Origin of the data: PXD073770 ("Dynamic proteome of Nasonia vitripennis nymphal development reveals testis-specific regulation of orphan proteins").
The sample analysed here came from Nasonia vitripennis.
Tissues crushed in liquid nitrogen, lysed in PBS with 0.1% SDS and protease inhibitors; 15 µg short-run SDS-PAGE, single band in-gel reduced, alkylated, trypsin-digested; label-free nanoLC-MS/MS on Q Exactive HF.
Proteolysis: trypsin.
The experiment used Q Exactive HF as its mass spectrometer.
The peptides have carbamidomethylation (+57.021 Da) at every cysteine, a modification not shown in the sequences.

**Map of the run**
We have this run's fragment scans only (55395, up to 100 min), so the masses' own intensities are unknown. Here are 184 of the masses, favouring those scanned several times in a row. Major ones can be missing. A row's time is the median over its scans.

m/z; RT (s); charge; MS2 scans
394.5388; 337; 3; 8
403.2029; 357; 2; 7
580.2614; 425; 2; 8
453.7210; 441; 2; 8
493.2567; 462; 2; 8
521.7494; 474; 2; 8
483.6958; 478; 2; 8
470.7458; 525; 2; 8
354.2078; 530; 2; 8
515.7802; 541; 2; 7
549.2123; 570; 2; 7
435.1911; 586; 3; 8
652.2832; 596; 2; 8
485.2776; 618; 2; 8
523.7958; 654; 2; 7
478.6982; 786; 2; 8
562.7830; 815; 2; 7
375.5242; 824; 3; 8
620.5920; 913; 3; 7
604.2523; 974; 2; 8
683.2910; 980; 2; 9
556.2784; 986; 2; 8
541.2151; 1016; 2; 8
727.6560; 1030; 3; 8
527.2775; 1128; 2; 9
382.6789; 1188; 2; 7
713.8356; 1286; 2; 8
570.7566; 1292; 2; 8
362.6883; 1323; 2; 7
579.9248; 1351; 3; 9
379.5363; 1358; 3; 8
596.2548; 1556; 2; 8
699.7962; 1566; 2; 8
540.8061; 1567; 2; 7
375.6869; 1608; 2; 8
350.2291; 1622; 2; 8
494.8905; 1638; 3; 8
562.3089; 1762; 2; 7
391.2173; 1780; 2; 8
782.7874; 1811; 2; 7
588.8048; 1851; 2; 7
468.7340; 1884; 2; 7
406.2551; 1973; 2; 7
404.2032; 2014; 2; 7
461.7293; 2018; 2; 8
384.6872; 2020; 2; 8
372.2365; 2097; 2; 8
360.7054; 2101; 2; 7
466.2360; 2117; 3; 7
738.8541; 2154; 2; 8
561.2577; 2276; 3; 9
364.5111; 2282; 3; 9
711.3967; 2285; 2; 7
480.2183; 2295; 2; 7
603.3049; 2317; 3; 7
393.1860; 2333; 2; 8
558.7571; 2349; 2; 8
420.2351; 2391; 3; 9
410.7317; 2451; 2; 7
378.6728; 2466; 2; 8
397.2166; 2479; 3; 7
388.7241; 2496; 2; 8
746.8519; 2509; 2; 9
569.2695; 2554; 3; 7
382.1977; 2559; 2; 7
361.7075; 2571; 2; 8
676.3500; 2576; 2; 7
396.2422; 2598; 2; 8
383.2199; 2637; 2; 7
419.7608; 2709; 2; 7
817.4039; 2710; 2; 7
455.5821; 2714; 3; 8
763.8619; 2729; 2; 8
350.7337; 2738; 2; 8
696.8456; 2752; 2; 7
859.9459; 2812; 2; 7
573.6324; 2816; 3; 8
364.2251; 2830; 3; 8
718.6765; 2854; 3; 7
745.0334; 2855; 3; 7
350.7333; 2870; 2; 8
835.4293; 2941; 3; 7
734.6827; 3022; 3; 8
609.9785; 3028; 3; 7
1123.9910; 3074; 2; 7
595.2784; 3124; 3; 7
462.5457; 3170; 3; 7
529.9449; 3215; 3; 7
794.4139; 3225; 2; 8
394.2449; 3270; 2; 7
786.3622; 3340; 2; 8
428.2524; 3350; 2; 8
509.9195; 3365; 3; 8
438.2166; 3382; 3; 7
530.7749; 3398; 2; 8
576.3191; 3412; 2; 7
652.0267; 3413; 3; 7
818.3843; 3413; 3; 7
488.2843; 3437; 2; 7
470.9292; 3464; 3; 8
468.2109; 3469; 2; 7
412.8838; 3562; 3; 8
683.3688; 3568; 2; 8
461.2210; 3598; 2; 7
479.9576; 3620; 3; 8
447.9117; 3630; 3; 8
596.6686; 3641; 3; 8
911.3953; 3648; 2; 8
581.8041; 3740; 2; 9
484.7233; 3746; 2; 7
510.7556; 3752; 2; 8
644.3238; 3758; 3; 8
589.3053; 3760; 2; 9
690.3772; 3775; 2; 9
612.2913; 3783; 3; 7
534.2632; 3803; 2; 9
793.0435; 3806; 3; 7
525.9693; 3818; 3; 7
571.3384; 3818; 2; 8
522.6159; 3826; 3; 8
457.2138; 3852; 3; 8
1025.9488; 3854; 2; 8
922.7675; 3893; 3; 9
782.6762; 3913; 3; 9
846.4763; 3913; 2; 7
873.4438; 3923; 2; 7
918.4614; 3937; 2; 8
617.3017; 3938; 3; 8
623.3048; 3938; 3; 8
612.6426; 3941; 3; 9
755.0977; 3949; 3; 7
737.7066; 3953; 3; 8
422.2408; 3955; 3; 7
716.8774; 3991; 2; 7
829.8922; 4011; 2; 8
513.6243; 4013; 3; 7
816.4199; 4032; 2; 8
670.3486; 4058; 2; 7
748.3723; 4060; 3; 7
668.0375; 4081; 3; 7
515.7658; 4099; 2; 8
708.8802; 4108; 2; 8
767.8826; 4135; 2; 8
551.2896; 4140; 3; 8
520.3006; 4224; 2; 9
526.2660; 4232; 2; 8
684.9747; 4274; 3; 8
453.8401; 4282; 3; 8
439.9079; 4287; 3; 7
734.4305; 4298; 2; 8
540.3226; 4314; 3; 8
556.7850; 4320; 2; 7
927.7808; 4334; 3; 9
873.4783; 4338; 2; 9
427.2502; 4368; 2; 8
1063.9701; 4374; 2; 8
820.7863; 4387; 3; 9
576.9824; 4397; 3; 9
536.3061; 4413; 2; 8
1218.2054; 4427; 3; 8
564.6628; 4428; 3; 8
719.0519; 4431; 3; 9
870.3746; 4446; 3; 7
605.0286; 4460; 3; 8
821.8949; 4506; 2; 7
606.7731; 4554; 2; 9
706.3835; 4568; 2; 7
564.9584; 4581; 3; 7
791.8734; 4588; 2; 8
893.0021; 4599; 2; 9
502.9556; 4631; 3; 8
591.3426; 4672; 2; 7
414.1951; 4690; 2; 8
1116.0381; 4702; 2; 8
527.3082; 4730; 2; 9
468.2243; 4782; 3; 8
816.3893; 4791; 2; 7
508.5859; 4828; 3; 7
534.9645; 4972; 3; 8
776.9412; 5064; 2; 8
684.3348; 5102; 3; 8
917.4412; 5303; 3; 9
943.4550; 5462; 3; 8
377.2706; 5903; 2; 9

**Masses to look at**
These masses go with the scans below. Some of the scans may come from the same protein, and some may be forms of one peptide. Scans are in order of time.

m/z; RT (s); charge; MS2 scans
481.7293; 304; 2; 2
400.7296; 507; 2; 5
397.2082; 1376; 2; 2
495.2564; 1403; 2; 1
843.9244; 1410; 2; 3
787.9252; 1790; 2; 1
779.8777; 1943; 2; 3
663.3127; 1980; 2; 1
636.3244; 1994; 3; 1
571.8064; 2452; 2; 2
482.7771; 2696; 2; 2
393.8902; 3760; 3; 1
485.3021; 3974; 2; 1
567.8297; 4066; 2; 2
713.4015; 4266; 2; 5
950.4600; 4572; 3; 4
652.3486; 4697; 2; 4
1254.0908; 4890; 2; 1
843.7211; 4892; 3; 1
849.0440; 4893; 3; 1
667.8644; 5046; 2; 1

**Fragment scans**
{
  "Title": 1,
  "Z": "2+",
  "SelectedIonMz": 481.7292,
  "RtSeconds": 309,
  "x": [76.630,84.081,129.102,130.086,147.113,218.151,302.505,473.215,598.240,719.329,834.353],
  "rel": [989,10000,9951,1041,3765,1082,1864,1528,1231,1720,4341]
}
Top candidate: KDGCHFAK
How sure: confident, 99%
From: Fructose-bisphosphate aldolase (100118253, A0A7M6UVM6)
Matched peaks: {"84.081": "immonium K-NH3", "129.102": "y1-H2O", "130.086": "y1-NH3", "147.113": "y1", "218.151": "y2", "473.215": "precursor-NH3++", "598.240": "b5", "719.329": "y6", "834.353": "y7"}

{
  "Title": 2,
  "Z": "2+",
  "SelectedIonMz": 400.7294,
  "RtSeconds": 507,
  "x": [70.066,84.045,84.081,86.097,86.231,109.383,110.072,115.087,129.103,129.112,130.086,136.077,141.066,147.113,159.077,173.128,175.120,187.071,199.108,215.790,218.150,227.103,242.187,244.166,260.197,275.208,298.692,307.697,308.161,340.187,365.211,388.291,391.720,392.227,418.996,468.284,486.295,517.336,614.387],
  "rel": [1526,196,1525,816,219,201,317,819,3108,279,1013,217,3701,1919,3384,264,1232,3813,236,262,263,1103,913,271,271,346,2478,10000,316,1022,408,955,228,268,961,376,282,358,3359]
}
Top candidate: ADPELKK
How sure: confident, 99%
From: Fructose-bisphosphate aldolase (100118253, A0A7M6UVM6)
Matched peaks: {"70.066": "immonium P", "84.045": "immonium E-H2O", "84.081": "immonium K-NH3", "86.097": "immonium L/I", "129.103": "y1-H2O", "130.086": "y1-NH3", "147.113": "y1", "159.077": "a2", "187.071": "b2", "199.108": "internal PE-CO", "227.103": "internal PE", "242.187": "internal LK", "275.208": "y2", "298.692": "y5-H2O++", "307.697": "y5++", "340.187": "internal PEL", "365.211": "y6++", "388.291": "y3", "391.720": "precursor-H2O++", "468.284": "internal PELK", "517.336": "y4", "614.387": "y5"}

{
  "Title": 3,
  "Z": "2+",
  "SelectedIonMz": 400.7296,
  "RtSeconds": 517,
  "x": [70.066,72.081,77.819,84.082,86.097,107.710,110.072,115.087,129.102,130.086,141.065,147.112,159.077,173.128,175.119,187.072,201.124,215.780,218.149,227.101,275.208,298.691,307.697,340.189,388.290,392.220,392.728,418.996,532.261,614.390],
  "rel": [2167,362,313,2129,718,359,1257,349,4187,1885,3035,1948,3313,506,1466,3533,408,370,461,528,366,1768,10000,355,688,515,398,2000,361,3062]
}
Same precursor as scan 2 and at about the same time. Recurring here: scan 2's b2, y1, y2, y3, y5 and y5++.
Top candidate: ADPELKK
How sure: probable, 95%
From: Fructose-bisphosphate aldolase (100118253, A0A7M6UVM6)
Matched peaks: {"70.066": "immonium P", "84.082": "immonium K-NH3", "86.097": "immonium L/I", "129.102": "y1-H2O", "130.086": "y1-NH3", "147.112": "y1", "159.077": "a2", "187.072": "b2", "227.101": "internal PE", "275.208": "y2", "298.691": "y5-H2O++", "307.697": "y5++", "340.189": "internal PEL", "388.290": "y3", "392.220": "precursor-NH3++", "614.390": "y5"}

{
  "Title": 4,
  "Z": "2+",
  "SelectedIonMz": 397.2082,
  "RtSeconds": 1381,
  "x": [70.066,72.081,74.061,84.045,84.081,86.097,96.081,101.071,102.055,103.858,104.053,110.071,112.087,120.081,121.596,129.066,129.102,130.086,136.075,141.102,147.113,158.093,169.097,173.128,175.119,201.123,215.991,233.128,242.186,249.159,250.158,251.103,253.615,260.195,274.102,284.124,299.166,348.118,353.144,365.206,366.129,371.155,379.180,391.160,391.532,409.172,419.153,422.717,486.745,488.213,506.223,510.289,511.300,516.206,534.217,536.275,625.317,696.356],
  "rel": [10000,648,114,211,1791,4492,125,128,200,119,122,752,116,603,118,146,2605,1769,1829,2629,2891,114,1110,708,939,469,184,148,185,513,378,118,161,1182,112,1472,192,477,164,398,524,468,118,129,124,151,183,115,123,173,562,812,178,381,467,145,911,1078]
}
Top candidate: PADSYLK
How sure: confident, 99%
From: Fructose-bisphosphate aldolase (100118253, A0A7M6UVM6)
Matched peaks: {"70.066": "immonium P", "84.081": "immonium K-NH3", "86.097": "immonium L/I", "129.102": "y1-H2O", "130.086": "y1-NH3", "136.075": "immonium Y", "141.102": "a2", "147.113": "y1", "169.097": "b2", "242.186": "y2-H2O", "251.103": "internal SY", "260.195": "y2", "274.102": "internal ADS", "284.124": "b3", "348.118": "internal DSY-H2O", "353.144": "b4-H2O", "366.129": "internal DSY", "371.155": "b4", "506.223": "a5", "510.289": "y4", "516.206": "b5-H2O", "534.217": "b5", "625.317": "y5", "696.356": "y6"}

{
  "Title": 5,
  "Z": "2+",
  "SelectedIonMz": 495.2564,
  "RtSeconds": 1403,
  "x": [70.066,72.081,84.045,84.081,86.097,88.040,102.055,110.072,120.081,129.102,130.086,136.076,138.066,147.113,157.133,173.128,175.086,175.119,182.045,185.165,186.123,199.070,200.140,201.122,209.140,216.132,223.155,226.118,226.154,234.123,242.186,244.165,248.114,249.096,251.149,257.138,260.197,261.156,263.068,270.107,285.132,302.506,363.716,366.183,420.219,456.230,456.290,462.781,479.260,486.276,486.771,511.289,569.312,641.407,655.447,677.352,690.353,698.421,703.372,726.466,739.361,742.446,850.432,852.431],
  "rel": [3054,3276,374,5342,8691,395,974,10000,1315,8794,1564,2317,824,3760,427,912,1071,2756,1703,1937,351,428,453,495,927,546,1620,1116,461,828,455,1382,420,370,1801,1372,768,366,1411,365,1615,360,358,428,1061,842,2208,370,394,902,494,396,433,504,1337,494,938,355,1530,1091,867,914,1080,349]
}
Top candidate: HLDLYSNK
How sure: confident, 99%
From: Leucine-rich repeat-containing protein 59 (A0A7M7QAT9)
Matched peaks: {"84.081": "immonium K-NH3", "86.097": "immonium L/I", "88.040": "immonium D", "110.072": "immonium H", "129.102": "y1-H2O", "130.086": "y1-NH3", "136.076": "immonium Y", "147.113": "y1", "223.155": "a2", "251.149": "b2", "261.156": "y2", "479.260": "b4", "739.361": "y6"}

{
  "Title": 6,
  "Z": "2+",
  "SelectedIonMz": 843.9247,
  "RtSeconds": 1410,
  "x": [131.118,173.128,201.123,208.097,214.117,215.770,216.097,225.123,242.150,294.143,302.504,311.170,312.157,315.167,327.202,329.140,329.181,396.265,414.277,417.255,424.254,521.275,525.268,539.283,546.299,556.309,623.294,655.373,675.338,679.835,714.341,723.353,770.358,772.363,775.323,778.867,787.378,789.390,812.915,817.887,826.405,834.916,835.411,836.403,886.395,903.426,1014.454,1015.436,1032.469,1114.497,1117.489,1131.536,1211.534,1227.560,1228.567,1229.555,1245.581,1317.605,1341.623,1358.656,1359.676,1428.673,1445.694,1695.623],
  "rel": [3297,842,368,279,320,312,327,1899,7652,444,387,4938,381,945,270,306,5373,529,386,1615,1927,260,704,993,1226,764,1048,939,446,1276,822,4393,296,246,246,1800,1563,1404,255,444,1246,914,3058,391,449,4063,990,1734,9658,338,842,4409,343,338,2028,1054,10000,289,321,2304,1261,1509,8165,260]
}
Top candidate: LQSINVENNEENRK
How sure: confident, 99%
From: Fructose-bisphosphate aldolase (100118253, A0A7M6UVM6)
Matched peaks: {"173.128": "internal SI-CO", "201.123": "internal SI", "214.117": "internal NV", "216.097": "internal QS", "225.123": "b2-NH3", "242.150": "b2", "311.170": "b3-H2O", "312.157": "b3-NH3", "315.167": "internal SIN", "327.202": "internal INV", "329.181": "b3", "417.255": "y3", "424.254": "b4-H2O", "539.283": "b5-NH3", "546.299": "y4", "556.309": "b5", "623.294": "y10++", "655.373": "b6", "675.338": "y5", "679.835": "y11++", "714.341": "y12-H2O++", "723.353": "y12++", "772.363": "y6-NH3", "778.867": "y13-NH3++", "787.378": "y13++", "789.390": "y6", "834.916": "precursor-H2O++", "835.411": "precursor-NH3++", "886.395": "y7-NH3", "903.426": "y7", "1014.454": "y8-H2O", "1015.436": "y8-NH3", "1032.469": "y8", "1131.536": "y9", "1227.560": "y10-H2O", "1245.581": "y10", "1358.656": "y11", "1428.673": "y12-NH3", "1445.694": "y12"}

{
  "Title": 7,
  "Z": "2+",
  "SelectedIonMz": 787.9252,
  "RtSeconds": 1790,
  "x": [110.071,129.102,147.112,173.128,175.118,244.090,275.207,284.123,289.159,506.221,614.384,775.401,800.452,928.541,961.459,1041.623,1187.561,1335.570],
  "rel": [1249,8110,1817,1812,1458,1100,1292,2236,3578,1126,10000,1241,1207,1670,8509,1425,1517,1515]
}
Against scan 3, this peptide measures about 774.39 Da heavier. Shared peaks include scan 3's y1, y2 and y5. Moved by the same mass: that scan's b2 to 961.459 (b9 here).
Top candidate: PADSYLKADPELKK
How sure: confident, 99%
From: Fructose-bisphosphate aldolase (100118253, A0A7M6UVM6)
Matched peaks: {"129.102": "y1-H2O", "147.112": "y1", "275.207": "y2", "284.123": "b3", "614.384": "y5", "775.401": "b7", "800.452": "y7", "928.541": "y8", "961.459": "b9", "1041.623": "y9", "1187.561": "b11"}

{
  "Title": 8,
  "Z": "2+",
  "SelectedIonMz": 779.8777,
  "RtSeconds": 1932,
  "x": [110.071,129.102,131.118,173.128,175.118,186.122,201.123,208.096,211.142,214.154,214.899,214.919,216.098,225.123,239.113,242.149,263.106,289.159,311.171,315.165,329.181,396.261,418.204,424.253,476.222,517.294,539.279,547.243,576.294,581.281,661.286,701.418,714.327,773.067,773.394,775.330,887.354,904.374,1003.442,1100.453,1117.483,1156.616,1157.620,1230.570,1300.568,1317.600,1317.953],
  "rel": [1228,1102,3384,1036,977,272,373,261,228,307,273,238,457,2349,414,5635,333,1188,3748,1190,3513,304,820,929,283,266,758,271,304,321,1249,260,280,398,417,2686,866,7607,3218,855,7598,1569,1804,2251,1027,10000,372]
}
Compared with scan 6, the neutral mass is about 128.09 Da lighter. The peaks in common include scan 6's b2 and b3. Moved by the same mass: that scan's y3 to 289.159 (y2 here), y4 to 418.204 (y3 here), y5 to 547.243 (y4 here), y6 to 661.286 (y5 here), y7 to 775.330 (y6 here).
Top candidate: LQSINVENNEENR
How sure: confident, 99%
From: Fructose-bisphosphate aldolase (100118253, A0A7M6UVM6)
Matched peaks: {"173.128": "internal SI-CO", "175.118": "y1", "201.123": "internal SI", "214.154": "a2", "216.098": "internal QS", "225.123": "b2-NH3", "242.149": "b2", "289.159": "y2", "311.171": "b3-H2O", "315.165": "internal SIN", "329.181": "b3", "418.204": "y3", "424.253": "b4-H2O", "539.279": "b5-NH3", "547.243": "y4", "661.286": "y5", "714.327": "y12-H2O++", "775.330": "y6", "887.354": "y7-NH3", "904.374": "y7", "1003.442": "y8", "1100.453": "y9-NH3", "1117.483": "y9", "1230.570": "y10", "1300.568": "y11-NH3", "1317.600": "y11"}

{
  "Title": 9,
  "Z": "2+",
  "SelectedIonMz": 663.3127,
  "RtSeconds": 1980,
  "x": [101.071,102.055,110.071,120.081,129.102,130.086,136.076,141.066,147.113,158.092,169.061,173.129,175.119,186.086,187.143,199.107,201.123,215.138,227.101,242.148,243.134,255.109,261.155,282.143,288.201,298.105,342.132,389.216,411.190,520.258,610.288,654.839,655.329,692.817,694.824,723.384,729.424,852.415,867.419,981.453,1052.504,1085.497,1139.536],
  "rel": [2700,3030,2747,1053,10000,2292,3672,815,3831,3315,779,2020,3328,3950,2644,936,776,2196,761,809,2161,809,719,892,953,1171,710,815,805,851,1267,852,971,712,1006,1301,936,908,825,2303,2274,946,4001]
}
Top candidate: NASAEEISNAYR at M+1
How sure: confident, 99%
From: J domain-containing protein (A0A7M7M234)
Matched peaks: {"102.055": "immonium E", "136.076": "immonium Y", "158.092": "a2", "169.061": "b2-NH3", "175.119": "y1", "186.086": "b2", "255.109": "b3-H2O", "610.288": "y5", "723.384": "y6", "852.415": "y7", "981.453": "y8", "1052.504": "y9", "1139.536": "y10"}

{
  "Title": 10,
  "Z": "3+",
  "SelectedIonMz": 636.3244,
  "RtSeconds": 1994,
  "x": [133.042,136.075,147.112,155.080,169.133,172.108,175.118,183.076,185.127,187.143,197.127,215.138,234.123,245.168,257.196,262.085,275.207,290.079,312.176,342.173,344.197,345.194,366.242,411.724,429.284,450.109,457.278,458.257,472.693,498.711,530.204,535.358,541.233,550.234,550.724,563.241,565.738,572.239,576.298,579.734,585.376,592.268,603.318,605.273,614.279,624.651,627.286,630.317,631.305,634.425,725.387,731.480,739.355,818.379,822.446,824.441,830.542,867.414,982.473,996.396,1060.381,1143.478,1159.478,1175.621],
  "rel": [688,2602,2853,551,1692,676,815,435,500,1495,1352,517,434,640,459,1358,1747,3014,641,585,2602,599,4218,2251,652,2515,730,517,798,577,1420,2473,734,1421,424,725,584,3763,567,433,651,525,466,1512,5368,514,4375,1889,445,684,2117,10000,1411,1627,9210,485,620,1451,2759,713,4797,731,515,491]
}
Top candidate: QAEM(ox)QKDDDVPVFIKK
How sure: probable, 90%
From: Uncharacterized protein (100118362, A0A7M6W5S0)
Matched peaks: {"147.112": "y1", "172.108": "a2", "183.076": "b2-NH3", "257.196": "y2-H2O", "275.207": "y2", "344.197": "internal PVF", "366.242": "y6++", "457.278": "internal PVFI", "472.693": "b8-H2O++", "530.204": "b9-H2O++", "535.358": "y4", "579.734": "b10-H2O++", "585.376": "internal PVFIK", "630.317": "precursor-H2O+++", "634.425": "y5", "731.480": "y6", "830.542": "y7", "1060.381": "b9-NH3", "1175.621": "y10"}

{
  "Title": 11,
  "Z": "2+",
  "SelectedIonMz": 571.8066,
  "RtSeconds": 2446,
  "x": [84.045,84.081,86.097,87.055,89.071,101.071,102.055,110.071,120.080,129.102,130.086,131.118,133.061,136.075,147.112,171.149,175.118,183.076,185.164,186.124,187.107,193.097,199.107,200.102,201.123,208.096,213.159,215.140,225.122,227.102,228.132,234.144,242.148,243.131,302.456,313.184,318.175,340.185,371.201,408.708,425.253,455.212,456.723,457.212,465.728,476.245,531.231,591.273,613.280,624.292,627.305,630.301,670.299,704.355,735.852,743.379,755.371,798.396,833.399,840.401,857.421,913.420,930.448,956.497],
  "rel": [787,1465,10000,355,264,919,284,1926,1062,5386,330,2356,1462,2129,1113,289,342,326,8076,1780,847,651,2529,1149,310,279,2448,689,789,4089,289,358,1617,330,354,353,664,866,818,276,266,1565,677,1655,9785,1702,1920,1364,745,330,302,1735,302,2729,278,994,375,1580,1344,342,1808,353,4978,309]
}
Top candidate: VLPELDSAGKN
How sure: confident, 99%
From: Uncharacterized protein (100118362, A0A7M6W5S0)
Matched peaks: {"84.045": "immonium E-H2O", "84.081": "immonium K-NH3", "86.097": "immonium L/I", "87.055": "immonium N", "102.055": "immonium E", "133.061": "y1", "185.164": "a2", "186.124": "internal GK", "199.107": "internal PE-CO", "213.159": "b2", "215.140": "internal EL-CO", "225.122": "internal EL-H2O", "227.102": "internal PE", "243.131": "internal EL", "318.175": "y3", "340.185": "internal LPE", "455.212": "internal PELD", "456.723": "y9-H2O++", "457.212": "y9-NH3++", "465.728": "y9++", "476.245": "y5", "591.273": "y6", "613.280": "internal PELDSA", "704.355": "y7", "833.399": "y8", "913.420": "y9-NH3", "930.448": "y9"}
Apparently also in the isolation window: LQAQQDAVNLVCHSK, 3+, precursor 570.96. Ions: y1 147.112, y2 234.144, b2 242.148, b3 313.184, y3 371.201, y4 531.231, y5 630.301, b7 755.371, y7 857.421, y8 956.497

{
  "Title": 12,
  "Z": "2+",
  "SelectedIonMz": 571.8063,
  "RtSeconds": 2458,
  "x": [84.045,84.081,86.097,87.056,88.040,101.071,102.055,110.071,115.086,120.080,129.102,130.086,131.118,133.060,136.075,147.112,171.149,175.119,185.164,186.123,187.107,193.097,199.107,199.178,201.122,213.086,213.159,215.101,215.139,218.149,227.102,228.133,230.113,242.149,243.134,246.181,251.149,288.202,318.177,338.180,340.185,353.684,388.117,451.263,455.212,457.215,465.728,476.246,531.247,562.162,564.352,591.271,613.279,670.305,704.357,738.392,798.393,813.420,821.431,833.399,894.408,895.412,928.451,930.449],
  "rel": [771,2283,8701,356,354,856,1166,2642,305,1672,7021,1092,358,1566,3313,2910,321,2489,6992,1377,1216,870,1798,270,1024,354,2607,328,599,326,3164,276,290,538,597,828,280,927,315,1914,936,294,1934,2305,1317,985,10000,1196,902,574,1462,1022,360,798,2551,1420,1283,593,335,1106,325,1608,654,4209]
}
Same precursor as scan 11 and at about the same time. Recurring here: scan 11's y1, y3, y5, y6, y7, y8, y9 and y9++.
Top candidate: VLPELDSAGKN
How sure: confident, 99%
From: Uncharacterized protein (100118362, A0A7M6W5S0)
Matched peaks: {"84.045": "immonium E-H2O", "84.081": "immonium K-NH3", "86.097": "immonium L/I", "87.056": "immonium N", "88.040": "immonium D", "102.055": "immonium E", "133.060": "y1", "185.164": "a2", "186.123": "internal GK", "199.107": "internal PE-CO", "213.159": "b2", "215.139": "internal EL-CO", "227.102": "internal PE", "230.113": "y5-NH3++", "243.134": "internal EL", "318.177": "y3", "340.185": "internal LPE", "455.212": "internal PELD", "457.215": "y9-NH3++", "465.728": "y9++", "476.246": "y5", "591.271": "y6", "613.279": "internal PELDSA", "704.357": "y7", "833.399": "y8", "930.449": "y9"}

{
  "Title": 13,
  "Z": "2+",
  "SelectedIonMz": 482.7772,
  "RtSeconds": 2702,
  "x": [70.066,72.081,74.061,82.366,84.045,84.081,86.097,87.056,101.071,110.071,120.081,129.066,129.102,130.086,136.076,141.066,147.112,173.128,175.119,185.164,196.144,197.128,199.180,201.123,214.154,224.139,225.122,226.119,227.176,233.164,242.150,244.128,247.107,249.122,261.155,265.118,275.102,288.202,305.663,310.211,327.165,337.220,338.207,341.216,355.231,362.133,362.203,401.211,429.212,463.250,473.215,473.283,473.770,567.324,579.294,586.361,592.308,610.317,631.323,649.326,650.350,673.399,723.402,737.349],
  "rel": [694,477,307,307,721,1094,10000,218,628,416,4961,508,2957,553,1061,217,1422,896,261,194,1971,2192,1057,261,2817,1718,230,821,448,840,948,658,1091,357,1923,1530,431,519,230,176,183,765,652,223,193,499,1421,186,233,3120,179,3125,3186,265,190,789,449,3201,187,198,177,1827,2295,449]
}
Top candidate: QLLFTTNK
How sure: confident, 99%
From: Fructose-bisphosphate aldolase (100118253, A0A7M6UVM6)
Matched peaks: {"74.061": "immonium T", "84.045": "immonium Q-NH3", "84.081": "immonium K-NH3", "86.097": "immonium L/I", "87.056": "immonium N", "101.071": "a1", "120.081": "immonium F", "129.102": "y1-H2O", "130.086": "y1-NH3", "147.112": "y1", "199.180": "internal LL-CO", "214.154": "a2", "224.139": "b2-H2O", "225.122": "b2-NH3", "227.176": "internal LL", "242.150": "b2", "244.128": "y2-NH3", "249.122": "internal FT", "261.155": "y2", "305.663": "y5++", "337.220": "b3-H2O", "338.207": "b3-NH3", "355.231": "b3", "362.203": "y3", "463.250": "y4", "473.770": "precursor-H2O++", "592.308": "y5-H2O", "610.317": "y5", "723.402": "y6"}

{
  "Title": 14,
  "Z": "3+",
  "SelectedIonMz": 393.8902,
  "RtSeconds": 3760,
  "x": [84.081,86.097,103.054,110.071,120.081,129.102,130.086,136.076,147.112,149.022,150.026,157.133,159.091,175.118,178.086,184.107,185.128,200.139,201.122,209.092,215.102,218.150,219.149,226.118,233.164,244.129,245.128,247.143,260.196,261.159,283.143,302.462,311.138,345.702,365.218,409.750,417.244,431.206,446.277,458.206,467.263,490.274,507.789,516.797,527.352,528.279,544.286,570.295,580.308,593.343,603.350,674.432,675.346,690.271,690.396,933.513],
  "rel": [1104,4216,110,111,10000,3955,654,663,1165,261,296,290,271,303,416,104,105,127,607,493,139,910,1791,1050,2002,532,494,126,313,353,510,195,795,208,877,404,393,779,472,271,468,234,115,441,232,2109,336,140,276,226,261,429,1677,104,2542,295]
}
Top candidate: FVDKPFWLK
How sure: confident, 99%
From: Uncharacterized protein (100118362, A0A7M6W5S0)
Matched peaks: {"84.081": "immonium K-NH3", "86.097": "immonium L/I", "120.081": "immonium F", "129.102": "y1-H2O", "130.086": "y1-NH3", "147.112": "y1", "159.091": "immonium W", "215.102": "internal VD", "219.149": "a2", "244.129": "internal DK", "245.128": "internal PF", "247.143": "b2", "260.196": "y2", "345.702": "y5++", "409.750": "y6++", "431.206": "internal PFW", "446.277": "y3", "467.263": "y7++", "507.789": "y8-H2O++", "516.797": "y8++", "570.295": "b5-NH3", "593.343": "y4", "690.396": "y5", "933.513": "y7"}

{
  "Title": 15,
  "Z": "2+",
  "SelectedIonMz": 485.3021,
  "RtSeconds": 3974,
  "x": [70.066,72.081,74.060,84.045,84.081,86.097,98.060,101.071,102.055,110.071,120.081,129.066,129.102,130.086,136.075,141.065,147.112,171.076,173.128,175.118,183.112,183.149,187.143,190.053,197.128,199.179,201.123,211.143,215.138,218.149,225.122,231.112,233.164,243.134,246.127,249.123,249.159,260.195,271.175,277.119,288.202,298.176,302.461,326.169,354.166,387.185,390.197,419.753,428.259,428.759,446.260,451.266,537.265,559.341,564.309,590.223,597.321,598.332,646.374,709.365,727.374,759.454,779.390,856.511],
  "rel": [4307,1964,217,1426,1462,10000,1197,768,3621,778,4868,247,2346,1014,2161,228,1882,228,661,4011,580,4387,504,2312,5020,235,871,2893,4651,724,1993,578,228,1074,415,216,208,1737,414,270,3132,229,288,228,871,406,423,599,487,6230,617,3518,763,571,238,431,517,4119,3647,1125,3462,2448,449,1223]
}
Top candidate: LPLSLGELK
How sure: confident, 99%
From: Leucine-rich repeat-containing protein 59 (A0A7M7QAT9)
Matched peaks: {"70.066": "immonium P", "84.045": "immonium E-H2O", "84.081": "immonium K-NH3", "86.097": "immonium L/I", "102.055": "immonium E", "129.102": "y1-H2O", "130.086": "y1-NH3", "147.112": "y1", "183.149": "a2", "211.143": "b2", "260.195": "y2", "298.176": "internal PLS", "387.185": "internal SLGE", "419.753": "y8-H2O++", "428.759": "y8++", "446.260": "y4", "559.341": "y5", "597.321": "internal PLSLGE", "646.374": "y6", "759.454": "y7", "856.511": "y8"}

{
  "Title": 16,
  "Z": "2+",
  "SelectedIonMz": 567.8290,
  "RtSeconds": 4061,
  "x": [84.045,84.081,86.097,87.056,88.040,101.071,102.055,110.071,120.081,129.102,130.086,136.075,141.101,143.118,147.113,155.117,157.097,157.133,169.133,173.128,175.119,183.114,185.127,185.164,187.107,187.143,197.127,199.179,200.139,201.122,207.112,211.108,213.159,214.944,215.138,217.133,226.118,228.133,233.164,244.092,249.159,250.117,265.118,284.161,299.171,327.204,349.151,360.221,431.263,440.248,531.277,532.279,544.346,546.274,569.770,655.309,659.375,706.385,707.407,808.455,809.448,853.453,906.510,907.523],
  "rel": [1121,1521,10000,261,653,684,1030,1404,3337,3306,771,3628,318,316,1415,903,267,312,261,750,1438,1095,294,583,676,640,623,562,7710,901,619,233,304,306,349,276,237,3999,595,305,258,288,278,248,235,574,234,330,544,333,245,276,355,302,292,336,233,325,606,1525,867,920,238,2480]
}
Top candidate: NIVTYLANVK
How sure: confident, 99%
From: Leucine-rich repeat-containing protein 59 (A0A7M7QAT9)
Matched peaks: {"84.081": "immonium K-NH3", "86.097": "immonium L/I", "87.056": "a1", "129.102": "y1-H2O", "130.086": "y1-NH3", "136.075": "immonium Y", "147.113": "y1", "157.133": "internal LA-CO", "173.128": "internal VT-CO", "183.114": "internal VT-H2O", "185.127": "internal LA", "185.164": "internal IV-CO", "200.139": "a2", "201.122": "internal VT", "211.108": "b2-NH3", "213.159": "internal IV", "228.133": "b2", "265.118": "internal TY", "299.171": "internal LAN", "327.204": "b3", "360.221": "y3", "431.263": "y4", "544.346": "y5", "707.407": "y6", "808.455": "y7", "907.523": "y8"}

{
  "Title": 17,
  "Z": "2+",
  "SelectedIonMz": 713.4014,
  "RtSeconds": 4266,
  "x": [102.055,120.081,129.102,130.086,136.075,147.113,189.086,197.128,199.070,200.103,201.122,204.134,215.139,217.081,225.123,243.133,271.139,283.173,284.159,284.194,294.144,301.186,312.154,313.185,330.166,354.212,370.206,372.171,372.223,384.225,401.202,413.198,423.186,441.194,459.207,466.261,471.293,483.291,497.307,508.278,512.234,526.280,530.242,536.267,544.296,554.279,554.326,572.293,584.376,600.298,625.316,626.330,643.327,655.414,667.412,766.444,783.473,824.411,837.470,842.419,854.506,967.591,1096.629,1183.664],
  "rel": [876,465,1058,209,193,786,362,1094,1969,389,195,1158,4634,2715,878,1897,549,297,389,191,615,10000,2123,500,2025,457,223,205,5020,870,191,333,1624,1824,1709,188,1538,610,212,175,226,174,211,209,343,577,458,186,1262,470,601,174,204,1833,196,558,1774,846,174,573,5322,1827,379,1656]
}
Top candidate: ELSEIAQAIVAPGK
How sure: confident, 99%
From: Fructose-bisphosphate aldolase (100118253, A0A7M6UVM6)
Matched peaks: {"102.055": "a1", "129.102": "y1-H2O", "130.086": "y1-NH3", "147.113": "y1", "189.086": "internal SE-CO", "199.070": "internal SE-H2O", "200.103": "internal AQ", "201.122": "internal LS", "204.134": "y2", "215.139": "a2", "217.081": "internal SE", "225.123": "b2-H2O", "243.133": "b2", "271.139": "internal AQA", "283.173": "y3-H2O", "284.159": "y3-NH3", "284.194": "internal AIV", "301.186": "y3", "312.154": "b3-H2O", "313.185": "internal IAQ", "330.166": "b3", "354.212": "y4-H2O", "372.223": "y4", "384.225": "internal IAQA", "401.202": "internal SEIA", "441.194": "b4-H2O", "459.207": "b4", "471.293": "y5", "544.296": "a5", "554.279": "b5-H2O", "572.293": "b5", "584.376": "y6", "625.316": "b6-H2O", "643.327": "b6", "655.414": "y7", "766.444": "y8-NH3", "783.473": "y8", "824.411": "b8-H2O", "837.470": "y9-NH3", "842.419": "b8", "854.506": "y9", "967.591": "y10", "1096.629": "y11", "1183.664": "y12"}

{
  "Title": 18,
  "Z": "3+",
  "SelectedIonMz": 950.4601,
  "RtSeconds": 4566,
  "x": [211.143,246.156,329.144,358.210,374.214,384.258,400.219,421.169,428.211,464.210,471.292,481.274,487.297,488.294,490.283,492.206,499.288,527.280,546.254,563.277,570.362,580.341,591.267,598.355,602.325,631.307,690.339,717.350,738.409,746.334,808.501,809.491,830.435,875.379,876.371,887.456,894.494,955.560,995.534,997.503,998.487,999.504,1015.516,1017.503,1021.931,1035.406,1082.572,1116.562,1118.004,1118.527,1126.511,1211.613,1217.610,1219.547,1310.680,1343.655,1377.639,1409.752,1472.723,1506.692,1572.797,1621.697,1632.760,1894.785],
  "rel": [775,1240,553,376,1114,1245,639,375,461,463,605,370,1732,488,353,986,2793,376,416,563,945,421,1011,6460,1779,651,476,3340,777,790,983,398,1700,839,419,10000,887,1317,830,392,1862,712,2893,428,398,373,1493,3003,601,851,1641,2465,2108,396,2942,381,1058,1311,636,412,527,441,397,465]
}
Top candidate: VDKGVVPLFGTDDECTTQGLDDLQAR
How sure: confident, 99%
From: Fructose-bisphosphate aldolase (100118253, A0A7M6UVM6)
Matched peaks: {"211.143": "internal PL", "246.156": "y2", "358.210": "internal PLF", "374.214": "y3", "384.258": "internal KGVV", "400.219": "b4", "421.169": "internal FGTD", "428.211": "internal DLQA", "471.292": "a5", "481.274": "b5-H2O", "487.297": "y4", "499.288": "b5", "570.362": "a6", "580.341": "b6-H2O", "598.355": "b6", "602.325": "y5", "631.307": "internal PLFGTD", "717.350": "y6", "830.435": "y7", "887.456": "y8", "955.560": "b9", "997.503": "y9-H2O", "998.487": "y9-NH3", "1015.516": "y9", "1116.562": "y10", "1118.004": "y20-NH3++", "1126.511": "y20++", "1217.610": "y11", "1377.639": "y12", "1472.723": "b14", "1506.692": "y13", "1621.697": "y14", "1632.760": "b15"}
Apparently also in the isolation window: AGAEYVVESTGVFTTIEK, 2+, precursor 950.98. Ions: b4 329.144, y4 490.283, b5 492.206, y8 894.494, y9 995.534, y10 1082.572, y11 1211.613, y12 1310.680, y13 1409.752

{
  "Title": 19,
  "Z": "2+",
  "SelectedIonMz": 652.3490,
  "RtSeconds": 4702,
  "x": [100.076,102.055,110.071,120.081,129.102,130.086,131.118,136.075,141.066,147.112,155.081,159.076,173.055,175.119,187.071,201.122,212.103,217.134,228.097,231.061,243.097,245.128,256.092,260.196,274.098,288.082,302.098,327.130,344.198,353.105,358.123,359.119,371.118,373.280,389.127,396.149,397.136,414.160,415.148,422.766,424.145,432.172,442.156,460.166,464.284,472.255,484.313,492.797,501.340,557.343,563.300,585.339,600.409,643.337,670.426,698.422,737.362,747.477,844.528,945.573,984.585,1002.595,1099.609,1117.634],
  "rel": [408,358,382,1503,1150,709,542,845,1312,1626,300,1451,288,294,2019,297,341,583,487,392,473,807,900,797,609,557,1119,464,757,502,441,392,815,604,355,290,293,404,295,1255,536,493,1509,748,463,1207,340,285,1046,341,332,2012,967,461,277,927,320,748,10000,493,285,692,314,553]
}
Top candidate: ADDGTPFVQLLK
How sure: confident, 99%
From: Fructose-bisphosphate aldolase (100118253, A0A7M6UVM6)
Matched peaks: {"120.081": "immonium F", "129.102": "y1-H2O", "130.086": "y1-NH3", "147.112": "y1", "159.076": "a2", "173.055": "internal DG", "187.071": "b2", "217.134": "internal PF-CO", "231.061": "internal DD", "245.128": "internal PF", "260.196": "y2", "288.082": "internal DDG", "302.098": "b3", "344.198": "internal PFV", "359.119": "b4", "373.280": "y3", "389.127": "internal DDGT", "422.766": "y7++", "432.172": "a5", "442.156": "b5-H2O", "460.166": "b5", "464.284": "y8-H2O++", "472.255": "internal PFVQ", "484.313": "y4-NH3", "492.797": "y9-H2O++", "501.340": "y4", "585.339": "internal PFVQL", "600.409": "y5", "643.337": "precursor-H2O++", "698.422": "internal PFVQLL", "747.477": "y6", "844.528": "y7", "945.573": "y8", "984.585": "y9-H2O", "1002.595": "y9", "1099.609": "y10-H2O", "1117.634": "y10"}

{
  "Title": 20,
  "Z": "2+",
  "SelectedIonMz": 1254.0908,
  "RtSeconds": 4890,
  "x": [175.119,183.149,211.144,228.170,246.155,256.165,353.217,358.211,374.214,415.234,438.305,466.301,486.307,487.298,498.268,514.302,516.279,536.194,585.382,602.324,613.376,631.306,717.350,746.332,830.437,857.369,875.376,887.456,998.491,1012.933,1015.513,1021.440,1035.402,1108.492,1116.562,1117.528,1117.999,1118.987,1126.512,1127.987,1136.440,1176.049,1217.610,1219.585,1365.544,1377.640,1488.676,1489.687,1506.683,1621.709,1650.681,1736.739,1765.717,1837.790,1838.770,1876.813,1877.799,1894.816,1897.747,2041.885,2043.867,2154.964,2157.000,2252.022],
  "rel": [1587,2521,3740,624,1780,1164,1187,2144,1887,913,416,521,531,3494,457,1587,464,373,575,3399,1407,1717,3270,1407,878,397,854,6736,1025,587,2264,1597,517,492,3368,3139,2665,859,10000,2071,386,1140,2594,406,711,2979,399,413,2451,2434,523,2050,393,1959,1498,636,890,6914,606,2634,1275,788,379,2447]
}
Against scan 18, this peptide measures about 342.19 Da lighter. The peaks in common include that scan's y8, y9, y10, y11, y12, y13, y14 and y20++. Shifted by that mass: that scan's b6 to 256.165 (b3 here), b9 to 613.376 (b6 here).
Top candidate: GVVPLFGTDDECTTQGLDDLQAR
How sure: confident, 99%
From: Fructose-bisphosphate aldolase (100118253, A0A7M6UVM6)
Matched peaks: {"175.119": "y1", "183.149": "internal PL-CO", "211.144": "internal PL", "228.170": "a3", "246.155": "y2", "256.165": "b3", "353.217": "b4", "358.211": "internal PLF", "374.214": "y3", "415.234": "internal PLFG", "438.305": "a5", "466.301": "b5", "487.298": "y4", "516.279": "internal PLFGT", "602.324": "y5", "613.376": "b6", "631.306": "internal PLFGTD", "717.350": "y6", "830.437": "y7", "887.456": "y8", "998.491": "y9-NH3", "1012.933": "y18-NH3++", "1015.513": "y9", "1021.440": "y18++", "1116.562": "y10", "1117.999": "y20-NH3++", "1126.512": "y20++", "1176.049": "y21++", "1217.610": "y11", "1377.640": "y12", "1488.676": "y13-H2O", "1489.687": "y13-H2O 13C", "1506.683": "y13", "1621.709": "y14", "1736.739": "y15", "1837.790": "y16", "1894.816": "y17", "2041.885": "y18", "2154.964": "y19", "2252.022": "y20"}

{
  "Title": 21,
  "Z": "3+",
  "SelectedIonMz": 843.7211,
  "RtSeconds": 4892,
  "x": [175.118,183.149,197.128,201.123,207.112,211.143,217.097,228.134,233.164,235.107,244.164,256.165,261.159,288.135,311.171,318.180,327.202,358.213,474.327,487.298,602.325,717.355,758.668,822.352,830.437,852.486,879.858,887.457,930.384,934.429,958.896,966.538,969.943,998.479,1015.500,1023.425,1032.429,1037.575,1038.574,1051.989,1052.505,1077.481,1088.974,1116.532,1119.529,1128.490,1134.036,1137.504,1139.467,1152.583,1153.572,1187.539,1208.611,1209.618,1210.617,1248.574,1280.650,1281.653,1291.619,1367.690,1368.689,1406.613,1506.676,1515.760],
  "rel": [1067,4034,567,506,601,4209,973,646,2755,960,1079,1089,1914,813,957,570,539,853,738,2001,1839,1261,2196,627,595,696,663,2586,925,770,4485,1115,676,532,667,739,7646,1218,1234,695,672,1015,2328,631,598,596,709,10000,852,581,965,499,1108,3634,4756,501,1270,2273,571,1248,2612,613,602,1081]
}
Compared with scan 20, the neutral mass is about 21.97 Da heavier. Recurring here: that scan's y1, y4, y5, y6, y7, y8, y9 and y13. Shifted by that mass, divided by the ion's charge: scan 20's y18++ to 1032.429, y20++ to 1137.504.
Top candidate: GVVPLFGTDDECTTQGLDDLQAR + a sodium ion in place of a proton (+21.982 Da) (site open)
How sure: probable, 90%
From: Fructose-bisphosphate aldolase (100118253, A0A7M6UVM6)
Matched peaks: {"175.118": "y1", "183.149": "internal PL-CO", "197.128": "internal VP", "211.143": "internal PL", "233.164": "internal LF-CO", "256.165": "b3", "261.159": "internal LF", "318.180": "internal LFG", "358.213": "internal PLF", "487.298": "y4", "602.325": "y5", "717.355": "y6", "758.668": "y20+++", "822.352": "y14++", "830.437": "y7", "879.858": "y15++", "887.457": "y8", "930.384": "y16++", "958.896": "y17++", "998.479": "y9-NH3", "1015.500": "y9", "1023.425": "y18-H2O++", "1032.429": "y18++", "1088.974": "y19++", "1128.490": "y20-H2O++", "1137.504": "y20++", "1506.676": "y13"}

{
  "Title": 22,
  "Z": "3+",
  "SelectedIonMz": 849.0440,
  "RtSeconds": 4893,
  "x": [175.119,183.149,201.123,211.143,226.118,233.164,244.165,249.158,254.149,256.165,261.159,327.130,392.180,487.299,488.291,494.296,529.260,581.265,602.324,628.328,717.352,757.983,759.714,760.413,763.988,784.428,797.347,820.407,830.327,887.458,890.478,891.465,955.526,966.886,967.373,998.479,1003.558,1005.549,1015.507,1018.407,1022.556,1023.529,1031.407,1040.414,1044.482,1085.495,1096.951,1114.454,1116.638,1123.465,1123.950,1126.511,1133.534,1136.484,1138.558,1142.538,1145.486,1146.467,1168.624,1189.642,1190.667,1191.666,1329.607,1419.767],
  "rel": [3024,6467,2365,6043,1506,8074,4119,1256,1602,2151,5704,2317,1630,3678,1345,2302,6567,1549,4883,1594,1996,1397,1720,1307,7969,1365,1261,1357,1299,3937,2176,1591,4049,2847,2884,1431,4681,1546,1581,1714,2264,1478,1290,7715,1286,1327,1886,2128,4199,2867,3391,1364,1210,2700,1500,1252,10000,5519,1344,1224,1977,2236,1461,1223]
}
Relative to scan 20, the neutral mass is about 37.94 Da heavier. Recurring here: that scan's b3, y1, y4, y5, y6, y8 and y9. Shifted by that mass, divided by the ion's charge: that scan's y18++ to 1040.414, y20++ to 1145.486.
Top candidate: GVVPLFGTDDECTTQGLDDLQAR, carrying a calcium ion in place of two protons (+37.947 Da) at an undetermined site
How sure: probable, 90%
From: Fructose-bisphosphate aldolase (100118253, A0A7M6UVM6)
Matched peaks: {"175.119": "y1", "256.165": "b3", "487.299": "y4", "602.324": "y5", "717.352": "y6", "763.988": "y20+++", "830.327": "y14++", "887.458": "y8", "966.886": "y17++", "998.479": "y9-NH3", "1015.507": "y9", "1031.407": "y18-H2O++", "1040.414": "y18++", "1096.951": "y19++", "1136.484": "y20-H2O++", "1145.486": "y20++"}

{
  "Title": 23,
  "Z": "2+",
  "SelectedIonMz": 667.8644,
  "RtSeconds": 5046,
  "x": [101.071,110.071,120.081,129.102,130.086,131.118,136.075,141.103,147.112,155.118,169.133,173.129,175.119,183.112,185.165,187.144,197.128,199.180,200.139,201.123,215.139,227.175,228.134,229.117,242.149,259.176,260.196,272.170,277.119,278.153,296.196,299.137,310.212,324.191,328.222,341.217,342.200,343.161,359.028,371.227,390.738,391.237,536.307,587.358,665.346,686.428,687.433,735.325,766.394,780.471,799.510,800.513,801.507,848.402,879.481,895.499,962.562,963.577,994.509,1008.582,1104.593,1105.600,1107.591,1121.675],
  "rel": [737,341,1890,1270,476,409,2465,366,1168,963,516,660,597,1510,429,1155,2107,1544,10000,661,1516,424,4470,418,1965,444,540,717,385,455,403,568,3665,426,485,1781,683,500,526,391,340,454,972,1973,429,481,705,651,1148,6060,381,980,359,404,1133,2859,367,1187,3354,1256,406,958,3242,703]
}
Top candidate: NLIDLTEFEIK
How sure: confident, 99%
From: Sorting nexin (100119290, A0A7M7H7L1)
Matched peaks: {"120.081": "immonium F", "129.102": "y1-H2O", "130.086": "y1-NH3", "147.112": "y1", "200.139": "a2", "228.134": "b2", "260.196": "y2", "324.191": "b3-NH3", "341.217": "b3", "342.200": "internal LID", "371.227": "y3-H2O", "536.307": "y4", "665.346": "y5", "766.394": "y6", "879.481": "y7", "994.509": "y8", "1107.591": "y9"}
Apparently also in the isolation window: LTLIDPANLLPR, 2+, precursor 668.40. Ions: y1 175.119, b2 215.139, y2 272.170, b3 328.222, y7 780.471, y8 895.499, y9 1008.582

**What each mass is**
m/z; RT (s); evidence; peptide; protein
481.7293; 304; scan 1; KDGCHFAK; Fructose-bisphosphate aldolase (A0A7M6UVM6)
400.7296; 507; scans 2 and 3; ADPELKK; Fructose-bisphosphate aldolase (A0A7M6UVM6)
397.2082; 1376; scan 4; PADSYLK; Fructose-bisphosphate aldolase (A0A7M6UVM6)
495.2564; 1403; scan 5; HLDLYSNK; Leucine-rich repeat-containing protein 59 (A0A7M7QAT9)
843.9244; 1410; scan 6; LQSINVENNEENRK; Fructose-bisphosphate aldolase (A0A7M6UVM6)
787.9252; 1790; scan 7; PADSYLKADPELKK; Fructose-bisphosphate aldolase (A0A7M6UVM6)
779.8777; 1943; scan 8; LQSINVENNEENR; Fructose-bisphosphate aldolase (A0A7M6UVM6)
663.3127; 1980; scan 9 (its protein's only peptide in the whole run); NASAEEISNAYR at M+1; J domain-containing protein (A0A7M7M234) (rests on one peptide)
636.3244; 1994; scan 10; QAEM(ox)QKDDDVPVFIKK; Uncharacterized protein (A0A7M6W5S0)
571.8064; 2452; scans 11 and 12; VLPELDSAGKN; Uncharacterized protein (A0A7M6W5S0)
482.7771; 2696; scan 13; QLLFTTNK; Fructose-bisphosphate aldolase (A0A7M6UVM6)
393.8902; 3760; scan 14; FVDKPFWLK; Uncharacterized protein (A0A7M6W5S0)
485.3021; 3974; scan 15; LPLSLGELK; Leucine-rich repeat-containing protein 59 (A0A7M7QAT9)
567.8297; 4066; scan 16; NIVTYLANVK; Leucine-rich repeat-containing protein 59 (A0A7M7QAT9)
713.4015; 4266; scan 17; ELSEIAQAIVAPGK; Fructose-bisphosphate aldolase (A0A7M6UVM6)
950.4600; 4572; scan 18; VDKGVVPLFGTDDECTTQGLDDLQAR; Fructose-bisphosphate aldolase (A0A7M6UVM6)
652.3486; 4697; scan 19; ADDGTPFVQLLK; Fructose-bisphosphate aldolase (A0A7M6UVM6)
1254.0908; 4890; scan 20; GVVPLFGTDDECTTQGLDDLQAR; Fructose-bisphosphate aldolase (A0A7M6UVM6)
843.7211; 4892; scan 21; GVVPLFGTDDECTTQGLDDLQAR and a sodium ion in place of a proton (+21.982 Da), position not fixed by the fragments; Fructose-bisphosphate aldolase (A0A7M6UVM6)
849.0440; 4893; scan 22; GVVPLFGTDDECTTQGLDDLQAR + a calcium ion in place of two protons (+37.947 Da) (site open); Fructose-bisphosphate aldolase (A0A7M6UVM6)
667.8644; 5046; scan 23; NLIDLTEFEIK; Sorting nexin (A0A7M7H7L1)

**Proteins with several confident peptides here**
- Scans 1, 2, 3, 4, 6, 7, 8, 13, 17, 18, 19, 20, 21 and 22: 11 peptides of Fructose-bisphosphate aldolase (100118253, A0A7M6UVM6). These scans cover residues 2-29, 45-58, 62-69, 90-101, 111-136 and 142-149 of its 365 residues.
- Scans 5, 15 and 16: 3 peptides of Leucine-rich repeat-containing protein 59 (A0A7M7QAT9). These scans cover residues 88-95, 99-107 and 142-151 of its 333 residues.
- Scans 10, 11, 12 and 14: 3 peptides of Uncharacterized protein (100118362, A0A7M6W5S0). These scans cover residues 31-39, 45-60 and 85-95 of its 95 residues.